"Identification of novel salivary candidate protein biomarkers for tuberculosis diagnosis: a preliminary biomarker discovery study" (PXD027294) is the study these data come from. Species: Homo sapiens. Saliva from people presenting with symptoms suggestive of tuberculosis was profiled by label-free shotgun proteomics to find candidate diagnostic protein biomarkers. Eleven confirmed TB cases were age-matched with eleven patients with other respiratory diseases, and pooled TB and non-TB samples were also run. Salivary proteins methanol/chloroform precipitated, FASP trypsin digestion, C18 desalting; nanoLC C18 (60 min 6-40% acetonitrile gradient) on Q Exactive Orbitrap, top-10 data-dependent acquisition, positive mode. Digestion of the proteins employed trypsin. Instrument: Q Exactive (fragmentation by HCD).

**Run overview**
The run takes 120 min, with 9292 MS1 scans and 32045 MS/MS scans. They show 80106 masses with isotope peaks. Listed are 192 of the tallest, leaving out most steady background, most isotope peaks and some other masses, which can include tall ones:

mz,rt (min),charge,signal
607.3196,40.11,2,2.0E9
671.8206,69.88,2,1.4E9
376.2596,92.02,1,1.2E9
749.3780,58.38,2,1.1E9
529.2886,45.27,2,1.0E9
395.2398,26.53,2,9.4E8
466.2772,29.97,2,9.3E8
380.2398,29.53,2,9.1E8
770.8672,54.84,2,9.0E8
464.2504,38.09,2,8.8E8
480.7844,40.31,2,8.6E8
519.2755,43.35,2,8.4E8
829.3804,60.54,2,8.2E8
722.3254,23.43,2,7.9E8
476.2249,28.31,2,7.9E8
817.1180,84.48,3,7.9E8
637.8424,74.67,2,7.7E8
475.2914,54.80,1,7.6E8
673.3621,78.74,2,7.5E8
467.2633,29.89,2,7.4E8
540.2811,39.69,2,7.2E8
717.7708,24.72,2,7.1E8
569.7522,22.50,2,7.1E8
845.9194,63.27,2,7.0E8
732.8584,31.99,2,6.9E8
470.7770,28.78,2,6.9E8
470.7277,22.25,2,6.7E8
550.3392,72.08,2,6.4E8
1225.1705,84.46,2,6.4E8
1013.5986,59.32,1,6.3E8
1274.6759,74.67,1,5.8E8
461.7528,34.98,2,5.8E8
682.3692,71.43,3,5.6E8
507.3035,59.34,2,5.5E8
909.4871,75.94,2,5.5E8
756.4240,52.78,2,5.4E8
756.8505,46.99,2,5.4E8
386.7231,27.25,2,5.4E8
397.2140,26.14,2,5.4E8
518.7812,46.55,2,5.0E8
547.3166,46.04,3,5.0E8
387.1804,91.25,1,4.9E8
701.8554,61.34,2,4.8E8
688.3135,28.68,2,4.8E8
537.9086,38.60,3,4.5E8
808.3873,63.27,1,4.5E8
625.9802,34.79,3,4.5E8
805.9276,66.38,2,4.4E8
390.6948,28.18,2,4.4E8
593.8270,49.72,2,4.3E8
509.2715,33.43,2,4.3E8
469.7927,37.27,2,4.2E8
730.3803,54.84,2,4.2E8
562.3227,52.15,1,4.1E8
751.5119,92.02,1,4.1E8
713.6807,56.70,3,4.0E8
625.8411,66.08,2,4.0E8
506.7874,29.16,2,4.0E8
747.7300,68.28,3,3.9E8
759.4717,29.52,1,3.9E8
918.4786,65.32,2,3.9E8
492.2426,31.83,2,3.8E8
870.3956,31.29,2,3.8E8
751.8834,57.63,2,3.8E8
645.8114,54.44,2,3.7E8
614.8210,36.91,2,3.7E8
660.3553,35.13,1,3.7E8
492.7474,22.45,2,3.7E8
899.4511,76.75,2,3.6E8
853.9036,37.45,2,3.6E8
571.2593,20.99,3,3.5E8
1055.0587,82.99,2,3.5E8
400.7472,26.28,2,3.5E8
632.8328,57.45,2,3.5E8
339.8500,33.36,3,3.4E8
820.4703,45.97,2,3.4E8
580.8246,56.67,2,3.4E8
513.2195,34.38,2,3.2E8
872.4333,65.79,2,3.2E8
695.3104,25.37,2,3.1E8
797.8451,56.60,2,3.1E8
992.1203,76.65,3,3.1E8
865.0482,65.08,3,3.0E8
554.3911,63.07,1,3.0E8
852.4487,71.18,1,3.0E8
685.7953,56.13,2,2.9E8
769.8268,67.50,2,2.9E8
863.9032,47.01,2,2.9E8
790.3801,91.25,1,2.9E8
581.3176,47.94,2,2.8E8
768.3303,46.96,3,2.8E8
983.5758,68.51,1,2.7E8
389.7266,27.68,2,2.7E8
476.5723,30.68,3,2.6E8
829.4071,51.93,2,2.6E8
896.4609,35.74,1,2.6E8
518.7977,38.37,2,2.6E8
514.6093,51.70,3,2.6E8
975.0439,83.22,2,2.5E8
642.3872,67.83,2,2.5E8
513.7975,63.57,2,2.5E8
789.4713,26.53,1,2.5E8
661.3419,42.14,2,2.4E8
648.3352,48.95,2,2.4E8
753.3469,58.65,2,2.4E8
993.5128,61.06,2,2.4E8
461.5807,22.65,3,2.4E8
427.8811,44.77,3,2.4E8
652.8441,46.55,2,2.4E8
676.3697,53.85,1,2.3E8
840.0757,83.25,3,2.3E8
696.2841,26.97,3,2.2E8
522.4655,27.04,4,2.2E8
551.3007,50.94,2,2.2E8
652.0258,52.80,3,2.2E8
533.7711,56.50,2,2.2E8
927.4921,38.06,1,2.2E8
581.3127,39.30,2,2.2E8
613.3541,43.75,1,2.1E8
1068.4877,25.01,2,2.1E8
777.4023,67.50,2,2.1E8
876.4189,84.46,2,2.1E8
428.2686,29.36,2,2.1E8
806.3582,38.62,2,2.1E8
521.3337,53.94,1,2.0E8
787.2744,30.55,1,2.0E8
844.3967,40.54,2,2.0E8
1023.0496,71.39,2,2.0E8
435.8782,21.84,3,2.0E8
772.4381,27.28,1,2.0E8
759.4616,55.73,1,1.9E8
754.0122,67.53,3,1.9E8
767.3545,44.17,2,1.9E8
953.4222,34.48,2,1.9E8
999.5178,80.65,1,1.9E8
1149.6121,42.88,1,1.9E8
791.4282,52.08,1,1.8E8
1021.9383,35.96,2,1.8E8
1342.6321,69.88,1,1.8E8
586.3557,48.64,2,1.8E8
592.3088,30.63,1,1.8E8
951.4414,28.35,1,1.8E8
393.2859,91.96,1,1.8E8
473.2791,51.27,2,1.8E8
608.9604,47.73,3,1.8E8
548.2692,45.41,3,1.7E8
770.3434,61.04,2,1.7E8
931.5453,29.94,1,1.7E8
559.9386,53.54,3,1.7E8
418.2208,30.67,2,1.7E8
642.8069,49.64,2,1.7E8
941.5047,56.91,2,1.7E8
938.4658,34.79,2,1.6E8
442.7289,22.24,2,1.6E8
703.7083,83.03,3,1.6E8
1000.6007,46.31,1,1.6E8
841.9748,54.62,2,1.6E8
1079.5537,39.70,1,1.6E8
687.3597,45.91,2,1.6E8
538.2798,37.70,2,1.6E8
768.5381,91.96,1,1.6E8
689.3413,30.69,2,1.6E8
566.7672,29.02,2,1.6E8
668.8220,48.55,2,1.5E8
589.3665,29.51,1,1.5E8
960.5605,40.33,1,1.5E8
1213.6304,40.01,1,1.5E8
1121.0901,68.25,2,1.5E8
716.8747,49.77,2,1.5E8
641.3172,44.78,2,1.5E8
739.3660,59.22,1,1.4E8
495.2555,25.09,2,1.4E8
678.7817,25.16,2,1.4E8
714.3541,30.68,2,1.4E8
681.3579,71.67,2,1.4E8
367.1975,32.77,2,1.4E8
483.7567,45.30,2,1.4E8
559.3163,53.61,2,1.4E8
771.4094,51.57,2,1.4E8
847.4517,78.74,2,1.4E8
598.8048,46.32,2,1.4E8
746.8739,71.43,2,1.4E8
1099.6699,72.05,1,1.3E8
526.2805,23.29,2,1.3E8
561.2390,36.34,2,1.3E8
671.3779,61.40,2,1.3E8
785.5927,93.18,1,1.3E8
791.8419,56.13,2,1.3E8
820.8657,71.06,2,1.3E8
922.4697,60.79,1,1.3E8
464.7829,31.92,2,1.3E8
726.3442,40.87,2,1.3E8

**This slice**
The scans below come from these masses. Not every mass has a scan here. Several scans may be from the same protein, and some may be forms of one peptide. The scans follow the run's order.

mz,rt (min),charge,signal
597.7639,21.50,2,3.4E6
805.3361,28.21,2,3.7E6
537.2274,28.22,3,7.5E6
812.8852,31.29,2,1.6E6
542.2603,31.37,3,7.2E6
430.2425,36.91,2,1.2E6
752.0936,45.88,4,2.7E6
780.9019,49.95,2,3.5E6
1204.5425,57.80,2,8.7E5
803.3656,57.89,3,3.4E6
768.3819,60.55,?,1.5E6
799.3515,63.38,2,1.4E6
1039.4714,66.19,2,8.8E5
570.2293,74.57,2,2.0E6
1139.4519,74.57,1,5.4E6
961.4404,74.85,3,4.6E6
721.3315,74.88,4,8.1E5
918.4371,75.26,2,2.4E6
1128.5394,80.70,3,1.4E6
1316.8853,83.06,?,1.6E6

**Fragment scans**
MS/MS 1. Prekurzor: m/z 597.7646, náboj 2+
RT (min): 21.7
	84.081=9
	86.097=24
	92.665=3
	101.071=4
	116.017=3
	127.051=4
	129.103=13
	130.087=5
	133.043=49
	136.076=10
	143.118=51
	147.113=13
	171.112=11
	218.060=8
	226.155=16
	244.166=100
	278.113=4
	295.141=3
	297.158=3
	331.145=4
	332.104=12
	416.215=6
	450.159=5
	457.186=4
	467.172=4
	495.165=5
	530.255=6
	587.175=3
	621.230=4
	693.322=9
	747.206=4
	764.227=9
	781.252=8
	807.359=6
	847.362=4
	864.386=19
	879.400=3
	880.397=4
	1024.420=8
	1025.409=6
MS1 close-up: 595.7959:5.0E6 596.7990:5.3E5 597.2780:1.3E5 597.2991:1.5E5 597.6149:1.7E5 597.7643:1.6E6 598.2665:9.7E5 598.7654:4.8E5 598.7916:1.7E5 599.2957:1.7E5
Explained peaks:
84.081: immonium K-NH3
86.097: immonium L/I
129.103: y1-H2O
130.087: y1-NH3
133.043: immonium C(cam)
136.076: immonium Y
143.118: a2
147.113: y1
171.112: b2
218.060: internal-C(cam)G
226.155: y2-H2O
244.166: y2
278.113: internal-NY
331.145: b3
332.104: internal-C(cam)GN
416.215: y4
450.159: internal-YNGD
495.165: internal-C(cam)GNY
530.255: y5
693.322: y6
807.359: y7
847.362: y8-NH3
864.386: y8
1024.420: y9
Peptide: GLC(cam)GNYNGDPK [99%]
Source protein: IgGFc-binding protein (FCGBP, Q9Y6R7)

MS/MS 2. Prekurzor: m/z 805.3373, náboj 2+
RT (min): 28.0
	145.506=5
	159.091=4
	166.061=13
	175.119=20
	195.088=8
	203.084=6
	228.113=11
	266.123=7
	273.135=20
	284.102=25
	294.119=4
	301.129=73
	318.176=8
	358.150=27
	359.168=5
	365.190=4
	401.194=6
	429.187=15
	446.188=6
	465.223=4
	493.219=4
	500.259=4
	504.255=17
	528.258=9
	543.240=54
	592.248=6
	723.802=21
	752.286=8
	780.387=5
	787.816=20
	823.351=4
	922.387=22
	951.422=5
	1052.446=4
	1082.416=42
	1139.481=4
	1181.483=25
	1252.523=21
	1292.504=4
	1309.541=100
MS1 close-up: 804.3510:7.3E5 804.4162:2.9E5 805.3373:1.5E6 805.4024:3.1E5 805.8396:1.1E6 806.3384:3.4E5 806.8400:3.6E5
Explained peaks:
175.119: y1
195.088: internal-HG
266.123: internal-HGA
273.135: a2
301.129: b2
358.150: b3
365.190: internal-HGAV
401.194: a4
429.187: b4
500.259: a5
528.258: b5
592.248: y5
723.802: y13^2
752.286: y6
922.387: y8
1082.416: y9
1181.483: y10
1252.523: y11
1292.504: y12-NH3
1309.541: y12
Peptide: YHGAVC(cam)GLC(cam)GNMDR [99%]
Source protein: IgGFc-binding protein (FCGBP, Q9Y6R7)

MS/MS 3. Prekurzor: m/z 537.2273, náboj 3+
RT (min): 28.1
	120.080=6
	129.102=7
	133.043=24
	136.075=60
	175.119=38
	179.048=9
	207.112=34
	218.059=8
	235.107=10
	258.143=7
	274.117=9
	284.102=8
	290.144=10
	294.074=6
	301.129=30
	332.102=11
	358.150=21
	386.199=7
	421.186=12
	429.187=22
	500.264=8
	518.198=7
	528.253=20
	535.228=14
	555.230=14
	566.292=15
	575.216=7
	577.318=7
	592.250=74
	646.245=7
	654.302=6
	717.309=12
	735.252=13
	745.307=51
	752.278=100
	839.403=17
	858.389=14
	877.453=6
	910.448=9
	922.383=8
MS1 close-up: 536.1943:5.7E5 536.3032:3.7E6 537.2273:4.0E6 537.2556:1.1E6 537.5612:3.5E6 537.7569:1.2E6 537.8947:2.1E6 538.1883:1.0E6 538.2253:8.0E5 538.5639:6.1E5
The same neutral mass as scan 2, at another charge and at about the same time. The peaks in common include that scan's b2, b3, b4, b5, y1, y5, y6 and y8.
Explained peaks:
133.043: immonium C(cam)
136.075: immonium Y
175.119: y1
218.059: internal-C(cam)G
290.144: y2
301.129: b2
332.102: internal-C(cam)GN
358.150: b3
421.186: y3
429.187: b4
500.264: a5
518.198: y4-NH3
528.253: b5
535.228: y4
575.216: y5-NH3
592.250: y5
717.309: a7
735.252: y6-NH3
745.307: b7
752.278: y6
858.389: b8
922.383: y8
Peptide: YHGAVC(cam)GLC(cam)GNMDR [99%]
Source protein: IgGFc-binding protein (FCGBP, Q9Y6R7)

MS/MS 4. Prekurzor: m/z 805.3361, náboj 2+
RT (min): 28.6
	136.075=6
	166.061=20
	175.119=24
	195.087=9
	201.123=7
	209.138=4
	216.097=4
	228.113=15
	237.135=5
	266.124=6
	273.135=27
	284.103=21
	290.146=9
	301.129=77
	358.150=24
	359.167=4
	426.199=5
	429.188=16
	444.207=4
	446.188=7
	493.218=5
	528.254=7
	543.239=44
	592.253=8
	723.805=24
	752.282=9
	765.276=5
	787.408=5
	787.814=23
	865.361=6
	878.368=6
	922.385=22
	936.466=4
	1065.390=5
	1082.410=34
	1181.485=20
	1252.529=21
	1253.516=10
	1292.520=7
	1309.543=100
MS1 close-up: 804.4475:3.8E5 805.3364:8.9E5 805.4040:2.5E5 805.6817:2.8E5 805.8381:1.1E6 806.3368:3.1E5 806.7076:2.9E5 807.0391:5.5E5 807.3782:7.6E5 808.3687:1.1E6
The same precursor as scan 2. Recurring here: that scan's y5, y6, y8, y9, y10, y11, y12 and y13^2.
Explained peaks:
136.075: immonium Y
175.119: y1
195.087: internal-HG
266.124: internal-HGA
273.135: a2
290.146: y2
301.129: b2
358.150: b3
429.188: b4
528.254: b5
592.253: y5
723.805: y13^2
752.282: y6
865.361: y7
922.385: y8
1065.390: y9-NH3
1082.410: y9
1181.485: y10
1252.529: y11
1292.520: y12-NH3
1309.543: y12
Peptide: YHGAVC(cam)GLC(cam)GNMDR [99%]
Source protein: IgGFc-binding protein (FCGBP, Q9Y6R7)

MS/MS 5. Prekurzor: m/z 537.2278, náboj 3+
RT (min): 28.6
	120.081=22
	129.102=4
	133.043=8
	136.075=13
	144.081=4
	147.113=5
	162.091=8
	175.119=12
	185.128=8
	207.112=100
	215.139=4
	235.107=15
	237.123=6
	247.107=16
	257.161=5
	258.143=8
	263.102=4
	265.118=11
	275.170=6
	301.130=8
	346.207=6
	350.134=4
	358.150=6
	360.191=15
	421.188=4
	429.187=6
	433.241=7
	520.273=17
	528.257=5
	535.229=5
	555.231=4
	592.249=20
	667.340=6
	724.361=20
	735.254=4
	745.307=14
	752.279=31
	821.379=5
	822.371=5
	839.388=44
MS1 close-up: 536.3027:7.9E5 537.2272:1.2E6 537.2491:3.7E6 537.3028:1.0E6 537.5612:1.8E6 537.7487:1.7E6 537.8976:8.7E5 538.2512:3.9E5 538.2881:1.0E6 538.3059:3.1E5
The same precursor as scan 3. Shared peaks include that scan's b4, b5, b7, y1, y3, y4, y5 and y6.
Explained peaks:
133.043: immonium C(cam)
136.075: immonium Y
175.119: y1
301.130: b2
358.150: b3
421.188: y3
429.187: b4
528.257: b5
535.229: y4
592.249: y5
735.254: y6-NH3
745.307: b7
752.279: y6
Peptide: YHGAVC(cam)GLC(cam)GNMDR [99%]
Source protein: IgGFc-binding protein (FCGBP, Q9Y6R7)

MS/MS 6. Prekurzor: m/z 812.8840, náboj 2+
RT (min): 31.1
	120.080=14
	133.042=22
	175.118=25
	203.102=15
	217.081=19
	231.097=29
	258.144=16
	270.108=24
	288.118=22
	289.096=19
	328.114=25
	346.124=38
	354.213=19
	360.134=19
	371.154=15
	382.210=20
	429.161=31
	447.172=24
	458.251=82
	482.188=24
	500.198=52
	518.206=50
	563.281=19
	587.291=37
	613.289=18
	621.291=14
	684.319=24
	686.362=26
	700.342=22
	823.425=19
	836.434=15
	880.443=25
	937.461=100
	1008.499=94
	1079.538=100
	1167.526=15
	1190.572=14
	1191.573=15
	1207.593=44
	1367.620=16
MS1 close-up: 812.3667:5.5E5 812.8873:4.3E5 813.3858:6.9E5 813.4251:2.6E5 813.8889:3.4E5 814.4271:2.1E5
Explained peaks:
133.042: immonium C(cam)
175.118: y1
258.144: b3
289.096: internal-C(cam)Q
360.134: internal-AC(cam)Q
458.251: y3
587.291: y4
684.319: y12^2
686.362: y5
823.425: y6
880.443: y7
937.461: y8
1008.499: y9
1079.538: y10
1167.526: b12
1190.572: y11-NH3
1191.573: y11-NH3 iso1
1207.593: y11
1367.620: y12
Peptide: VSAC(cam)QAAGGHVEPWR [99%]
Source protein: IgGFc-binding protein (FCGBP, Q9Y6R7)

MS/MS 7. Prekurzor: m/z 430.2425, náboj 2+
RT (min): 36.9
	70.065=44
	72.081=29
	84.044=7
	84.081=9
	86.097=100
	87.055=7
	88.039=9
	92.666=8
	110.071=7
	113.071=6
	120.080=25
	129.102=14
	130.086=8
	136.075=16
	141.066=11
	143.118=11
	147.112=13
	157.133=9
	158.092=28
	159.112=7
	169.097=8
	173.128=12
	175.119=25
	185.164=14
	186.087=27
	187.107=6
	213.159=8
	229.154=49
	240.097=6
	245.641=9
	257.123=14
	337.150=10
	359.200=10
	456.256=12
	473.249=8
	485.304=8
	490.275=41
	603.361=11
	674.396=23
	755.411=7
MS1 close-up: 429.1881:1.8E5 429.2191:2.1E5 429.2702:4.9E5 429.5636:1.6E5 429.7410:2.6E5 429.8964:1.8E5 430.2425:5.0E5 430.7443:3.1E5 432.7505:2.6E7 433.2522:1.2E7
Explained peaks:
70.065: immonium P
86.097: immonium L/I
87.055: a1
120.080: immonium F
158.092: a2
169.097: internal-PA
175.119: y1
186.087: b2
240.097: b3-NH3
245.641: y4^2
257.123: b3
473.249: y4-NH3
490.275: y4
603.361: y5
674.396: y6
Peptide: NAALPAFR [95%]
Source protein: IgGFc-binding protein (FCGBP, Q9Y6R7)

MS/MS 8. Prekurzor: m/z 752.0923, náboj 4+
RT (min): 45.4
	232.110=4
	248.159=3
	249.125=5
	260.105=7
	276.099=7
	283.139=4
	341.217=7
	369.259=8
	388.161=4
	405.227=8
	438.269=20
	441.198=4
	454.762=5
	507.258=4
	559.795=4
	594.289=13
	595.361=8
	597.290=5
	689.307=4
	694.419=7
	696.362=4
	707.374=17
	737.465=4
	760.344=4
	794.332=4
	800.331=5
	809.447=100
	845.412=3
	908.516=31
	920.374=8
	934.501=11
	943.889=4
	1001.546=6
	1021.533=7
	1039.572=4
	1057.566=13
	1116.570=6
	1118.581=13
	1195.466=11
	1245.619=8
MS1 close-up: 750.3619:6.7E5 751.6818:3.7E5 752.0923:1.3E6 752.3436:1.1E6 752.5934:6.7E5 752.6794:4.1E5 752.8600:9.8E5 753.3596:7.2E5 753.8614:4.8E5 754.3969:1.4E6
Explained peaks:
248.159: y2
507.258: y4
559.795: y11^2
594.289: y5
707.374: y6
934.501: y9
943.889: b16^2
1021.533: y10
1118.581: y11
Peptide: GMVC(cam)QEHSC(cam)KPGQVC(cam)QPSGGILSC(cam)VTK isolated at M+1 [70%] / GMVC(cam)Q(deam)EHSC(cam)KPGQVC(cam)QPSGGILSC(cam)VTK [10%] / GMVC(cam)QEHSC(cam)KPGQ(deam)VC(cam)QPSGGILSC(cam)VTK [10%]
Source protein: IgGFc-binding protein (FCGBP, Q9Y6R7)

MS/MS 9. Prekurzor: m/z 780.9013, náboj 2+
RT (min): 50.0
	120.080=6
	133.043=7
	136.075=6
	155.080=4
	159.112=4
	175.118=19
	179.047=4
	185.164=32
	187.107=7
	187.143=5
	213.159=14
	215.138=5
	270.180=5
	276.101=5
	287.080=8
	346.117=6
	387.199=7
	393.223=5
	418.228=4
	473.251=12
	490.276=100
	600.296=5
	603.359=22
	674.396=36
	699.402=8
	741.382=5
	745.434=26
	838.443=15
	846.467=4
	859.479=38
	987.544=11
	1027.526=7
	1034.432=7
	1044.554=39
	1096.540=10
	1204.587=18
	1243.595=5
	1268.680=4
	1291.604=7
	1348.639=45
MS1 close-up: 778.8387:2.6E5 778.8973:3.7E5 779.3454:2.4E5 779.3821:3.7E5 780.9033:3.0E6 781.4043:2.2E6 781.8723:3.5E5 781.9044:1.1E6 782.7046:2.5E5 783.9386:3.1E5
Compared with scan 7, the neutral mass is about 701.32 Da heavier. Shared peaks include that scan's y1, y4, y5 and y6.
Explained peaks:
120.080: immonium F
133.043: immonium C(cam)
175.118: y1
185.164: a2
213.159: b2
270.180: b3
346.117: internal-C(cam)GQ
393.223: y3
473.251: y4-NH3
490.276: y4
603.359: y5
674.396: y6
745.434: y7
859.479: y8
1027.526: y10-NH3
1044.554: y10
1204.587: y11
1348.639: y13
Peptide: LVGSC(cam)GQNAALPAFR [99%]
Source protein: IgGFc-binding protein (FCGBP, Q9Y6R7)

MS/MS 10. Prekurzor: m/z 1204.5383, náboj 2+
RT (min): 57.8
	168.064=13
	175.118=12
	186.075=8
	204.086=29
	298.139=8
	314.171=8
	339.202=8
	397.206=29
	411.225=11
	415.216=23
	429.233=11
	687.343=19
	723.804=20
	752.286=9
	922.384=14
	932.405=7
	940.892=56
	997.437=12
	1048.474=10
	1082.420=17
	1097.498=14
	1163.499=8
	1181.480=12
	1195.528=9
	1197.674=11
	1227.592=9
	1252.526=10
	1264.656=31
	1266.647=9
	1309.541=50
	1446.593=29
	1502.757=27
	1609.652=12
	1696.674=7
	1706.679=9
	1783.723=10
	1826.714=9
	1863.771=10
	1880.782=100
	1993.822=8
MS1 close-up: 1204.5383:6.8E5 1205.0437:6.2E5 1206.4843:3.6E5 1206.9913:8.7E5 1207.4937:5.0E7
Relative to scan 5, this peptide measures about 798.40 Da heavier. Recurring here: that scan's y1 and y6. Moved by the same mass: that scan's b4 to 1227.592 (b12 here).
Explained peaks:
175.118: y1
314.171: b3
397.206: b4-H2O
415.216: b4
429.233: internal-DVTL
723.804: y13^2
752.286: y6
922.384: y8
940.892: y17^2
997.437: y18^2
1082.420: y9
1097.498: y20^2
1181.480: y10
1195.528: p-H2O^2
1227.592: b12
1252.526: y11
1309.541: y12
1446.593: y13
1609.652: y14
1696.674: y15
1783.723: y16
1863.771: y17-NH3
1880.782: y17
Peptide: VDVTLPSSYHGAVC(cam)GLC(cam)GNMDR [99%]
Source protein: IgGFc-binding protein (FCGBP, Q9Y6R7)

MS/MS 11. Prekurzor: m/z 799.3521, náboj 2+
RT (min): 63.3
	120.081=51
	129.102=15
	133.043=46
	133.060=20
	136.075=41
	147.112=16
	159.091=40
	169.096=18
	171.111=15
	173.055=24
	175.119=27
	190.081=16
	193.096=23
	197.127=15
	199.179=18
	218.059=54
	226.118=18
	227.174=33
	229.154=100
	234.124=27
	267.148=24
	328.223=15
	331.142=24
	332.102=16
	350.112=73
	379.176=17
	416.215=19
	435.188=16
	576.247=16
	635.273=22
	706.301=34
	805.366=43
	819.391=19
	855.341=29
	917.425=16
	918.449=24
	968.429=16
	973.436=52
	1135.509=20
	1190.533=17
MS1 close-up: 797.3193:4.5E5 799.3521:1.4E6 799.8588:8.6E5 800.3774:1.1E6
Explained peaks:
133.043: immonium C(cam)
133.060: y1
136.075: immonium Y
173.055: y2-NH3
190.081: y2
197.127: b2
331.142: internal-LC(cam)G
332.102: y3-H2O
350.112: y3
435.188: internal-PSSY
805.366: b8
918.449: b9
1135.509: b11
Peptide: VPSSYAEALC(cam)GLC(cam)GN [99%]
Source protein: IgGFc-binding protein (FCGBP, Q9Y6R7)

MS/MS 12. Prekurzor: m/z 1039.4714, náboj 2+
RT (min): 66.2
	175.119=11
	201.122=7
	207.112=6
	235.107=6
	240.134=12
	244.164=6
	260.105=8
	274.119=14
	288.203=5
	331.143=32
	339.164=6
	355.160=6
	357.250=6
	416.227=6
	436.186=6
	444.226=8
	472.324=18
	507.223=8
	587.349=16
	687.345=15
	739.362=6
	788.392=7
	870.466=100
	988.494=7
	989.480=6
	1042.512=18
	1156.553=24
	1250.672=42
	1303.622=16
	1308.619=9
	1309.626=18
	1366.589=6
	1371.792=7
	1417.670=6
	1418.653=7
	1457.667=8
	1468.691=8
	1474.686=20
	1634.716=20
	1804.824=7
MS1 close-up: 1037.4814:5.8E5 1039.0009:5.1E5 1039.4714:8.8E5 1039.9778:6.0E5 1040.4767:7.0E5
Explained peaks:
175.119: y1
274.119: b2
288.203: y2
331.143: b3
444.226: b4
472.324: y4
587.349: y5
870.466: y8
1042.512: y10
1156.553: y11
1303.622: y12
1417.670: y13
1457.667: y14-NH3
1474.686: y14
1634.716: y15
1804.824: y17
Peptide: LC(cam)GLC(cam)GNFNGDPADDLALR [99%]
Source protein: IgGFc-binding protein (FCGBP, Q9Y6R7)

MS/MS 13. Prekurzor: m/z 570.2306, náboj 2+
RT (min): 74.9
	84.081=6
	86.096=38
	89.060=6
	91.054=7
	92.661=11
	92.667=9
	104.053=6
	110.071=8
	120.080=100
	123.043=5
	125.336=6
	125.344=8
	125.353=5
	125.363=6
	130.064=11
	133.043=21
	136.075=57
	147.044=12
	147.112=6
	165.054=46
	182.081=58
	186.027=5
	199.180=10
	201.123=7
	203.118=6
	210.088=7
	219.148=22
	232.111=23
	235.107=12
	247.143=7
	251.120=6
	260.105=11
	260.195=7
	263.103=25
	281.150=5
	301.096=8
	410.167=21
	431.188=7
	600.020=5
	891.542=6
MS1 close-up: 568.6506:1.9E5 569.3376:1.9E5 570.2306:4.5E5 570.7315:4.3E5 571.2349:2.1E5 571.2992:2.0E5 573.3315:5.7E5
Explained peaks:
104.053: immonium M
120.080: immonium F
133.043: immonium C(cam)
136.075: immonium Y
182.081: y1
232.111: internal-C(cam)V-CO
235.107: a2
260.105: internal-C(cam)V
263.103: b2
281.150: y2
410.167: b3
Peptide: FDFMGTC(cam)VY [95%]
Source protein: IgGFc-binding protein (FCGBP, Q9Y6R7)

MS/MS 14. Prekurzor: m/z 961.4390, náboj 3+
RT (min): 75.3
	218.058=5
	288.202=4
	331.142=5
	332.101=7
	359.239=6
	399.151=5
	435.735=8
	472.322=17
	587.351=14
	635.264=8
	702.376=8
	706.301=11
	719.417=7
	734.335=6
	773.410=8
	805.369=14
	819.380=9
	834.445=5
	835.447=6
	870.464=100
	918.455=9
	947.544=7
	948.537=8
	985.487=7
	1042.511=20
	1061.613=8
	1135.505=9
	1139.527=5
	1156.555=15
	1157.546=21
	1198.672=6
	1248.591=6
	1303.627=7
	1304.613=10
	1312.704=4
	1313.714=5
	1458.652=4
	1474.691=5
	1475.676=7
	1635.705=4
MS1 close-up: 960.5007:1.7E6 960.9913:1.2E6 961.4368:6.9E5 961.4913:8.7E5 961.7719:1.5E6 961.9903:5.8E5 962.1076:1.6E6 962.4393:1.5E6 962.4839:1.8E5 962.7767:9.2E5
Against scan 12, this peptide measures about 804.37 Da heavier. The peaks in common include that scan's y2, y4, y5, y8, y10, y11, y12 and y14. Shifted by that mass: that scan's b3 to 1135.505 (b11 here), b4 to 1248.591 (b12 here).
Explained peaks:
218.058: internal-C(cam)G
288.202: y2
331.142: internal-LC(cam)G
332.101: internal-C(cam)GN
359.239: y3
399.151: internal-DPAD
435.735: y8^2
472.322: y4
587.351: y5
635.264: internal-PSSYAE
702.376: y6
734.335: b7
773.410: y7
805.369: b8
870.464: y8
918.455: b9
985.487: y9
1042.511: y10
1135.505: b11
1156.555: y11
1248.591: b12
1303.627: y12
1474.691: y14
Peptide: VPSSYAEALC(cam)GLC(cam)GNFNGDPADDLALR [99%]
Source protein: IgGFc-binding protein (FCGBP, Q9Y6R7)

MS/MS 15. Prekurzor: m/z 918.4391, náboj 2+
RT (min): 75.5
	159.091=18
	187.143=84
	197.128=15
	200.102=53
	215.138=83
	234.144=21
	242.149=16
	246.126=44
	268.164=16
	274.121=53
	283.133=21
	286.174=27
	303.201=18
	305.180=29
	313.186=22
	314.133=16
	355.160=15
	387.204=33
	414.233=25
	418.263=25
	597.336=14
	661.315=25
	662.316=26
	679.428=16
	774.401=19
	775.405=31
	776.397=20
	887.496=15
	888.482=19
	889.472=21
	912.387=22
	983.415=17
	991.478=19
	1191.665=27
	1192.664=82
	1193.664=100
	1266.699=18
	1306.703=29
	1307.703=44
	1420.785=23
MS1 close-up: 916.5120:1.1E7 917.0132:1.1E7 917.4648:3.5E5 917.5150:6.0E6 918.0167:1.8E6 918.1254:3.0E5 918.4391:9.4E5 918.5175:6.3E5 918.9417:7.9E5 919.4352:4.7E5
Explained peaks:
246.126: a2
274.121: b2
283.133: y2
387.204: b3
Peptide: C(cam)LLPGQSGPLC(cam)DALATY [25%]
Source protein: IgGFc-binding protein (FCGBP, Q9Y6R7), if the peptide is right

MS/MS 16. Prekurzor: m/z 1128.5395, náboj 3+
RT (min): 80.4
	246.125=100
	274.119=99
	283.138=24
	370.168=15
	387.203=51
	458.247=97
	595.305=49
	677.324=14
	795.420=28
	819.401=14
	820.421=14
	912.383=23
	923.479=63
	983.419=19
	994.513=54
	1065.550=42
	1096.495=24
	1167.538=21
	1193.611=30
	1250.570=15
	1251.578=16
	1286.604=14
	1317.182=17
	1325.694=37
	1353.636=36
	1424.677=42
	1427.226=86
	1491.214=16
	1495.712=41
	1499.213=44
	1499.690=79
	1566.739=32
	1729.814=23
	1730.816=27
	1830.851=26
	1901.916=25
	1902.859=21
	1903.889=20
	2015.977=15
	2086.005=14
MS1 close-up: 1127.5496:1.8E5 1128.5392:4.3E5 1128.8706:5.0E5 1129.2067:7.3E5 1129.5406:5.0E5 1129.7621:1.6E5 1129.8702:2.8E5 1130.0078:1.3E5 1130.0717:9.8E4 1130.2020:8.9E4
Explained peaks:
246.125: a2
274.119: b2
283.138: internal-PGQ
370.168: internal-PGQS
387.203: b3
458.247: y3
595.305: y4
677.324: y12^2
795.420: y6
923.479: y8
994.513: y9
1065.550: y10
1193.611: y11
1353.636: y12
1424.677: y13
1495.712: y14
1499.213: y29^2
1566.739: y15
1729.814: y16
1730.816: y16 iso1
1830.851: y17
1901.916: y18
2086.005: y20
Peptide: C(cam)LLPGQSGPLC(cam)DALATYAAAC(cam)QAAGATVHPWR [99%]
Source protein: IgGFc-binding protein (FCGBP, Q9Y6R7)

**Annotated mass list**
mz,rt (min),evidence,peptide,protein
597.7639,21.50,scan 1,GLC(cam)GNYNGDPK,FCGBP
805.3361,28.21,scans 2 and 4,YHGAVC(cam)GLC(cam)GNMDR,FCGBP
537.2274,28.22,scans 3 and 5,YHGAVC(cam)GLC(cam)GNMDR,FCGBP
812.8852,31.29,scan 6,VSAC(cam)QAAGGHVEPWR,FCGBP
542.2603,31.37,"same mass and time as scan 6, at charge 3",VSAC(cam)QAAGGHVEPWR,FCGBP
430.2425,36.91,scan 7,NAALPAFR,FCGBP
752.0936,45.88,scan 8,GMVC(cam)QEHSC(cam)KPGQVC(cam)QPSGGILSC(cam)VTK isolated at M+1 (modification uncertain),FCGBP
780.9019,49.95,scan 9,LVGSC(cam)GQNAALPAFR,FCGBP
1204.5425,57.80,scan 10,VDVTLPSSYHGAVC(cam)GLC(cam)GNMDR,FCGBP
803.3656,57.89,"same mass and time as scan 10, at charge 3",VDVTLPSSYHGAVC(cam)GLC(cam)GNMDR,FCGBP
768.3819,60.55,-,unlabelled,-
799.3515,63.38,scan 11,VPSSYAEALC(cam)GLC(cam)GN,FCGBP
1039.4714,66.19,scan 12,LC(cam)GLC(cam)GNFNGDPADDLALR,FCGBP
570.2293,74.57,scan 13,FDFMGTC(cam)VY,FCGBP
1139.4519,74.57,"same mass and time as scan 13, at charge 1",FDFMGTC(cam)VY,FCGBP
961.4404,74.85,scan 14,VPSSYAEALC(cam)GLC(cam)GNFNGDPADDLALR,FCGBP
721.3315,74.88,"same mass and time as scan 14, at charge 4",VPSSYAEALC(cam)GLC(cam)GNFNGDPADDLALR,FCGBP
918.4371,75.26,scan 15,C(cam)LLPGQSGPLC(cam)DALATY (only a guess),"FCGBP, if the peptide is right"
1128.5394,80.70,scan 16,C(cam)LLPGQSGPLC(cam)DALATYAAAC(cam)QAAGATVHPWR,FCGBP
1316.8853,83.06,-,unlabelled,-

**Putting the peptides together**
- Scans 1, 2, 3, 4, 5, 6, 7, 8, 9, 10, 11, 12, 13, 14 and 16: 12 peptides of IgGFc-binding protein (FCGBP, Q9Y6R7). These scans cover residues 890-904, 991-1017, 1096-1127, 1268-1276, 1388-1398, 1509-1523, 1616-1642 and 1799-1820 of its 5405 residues. Scan 15 may belong here too.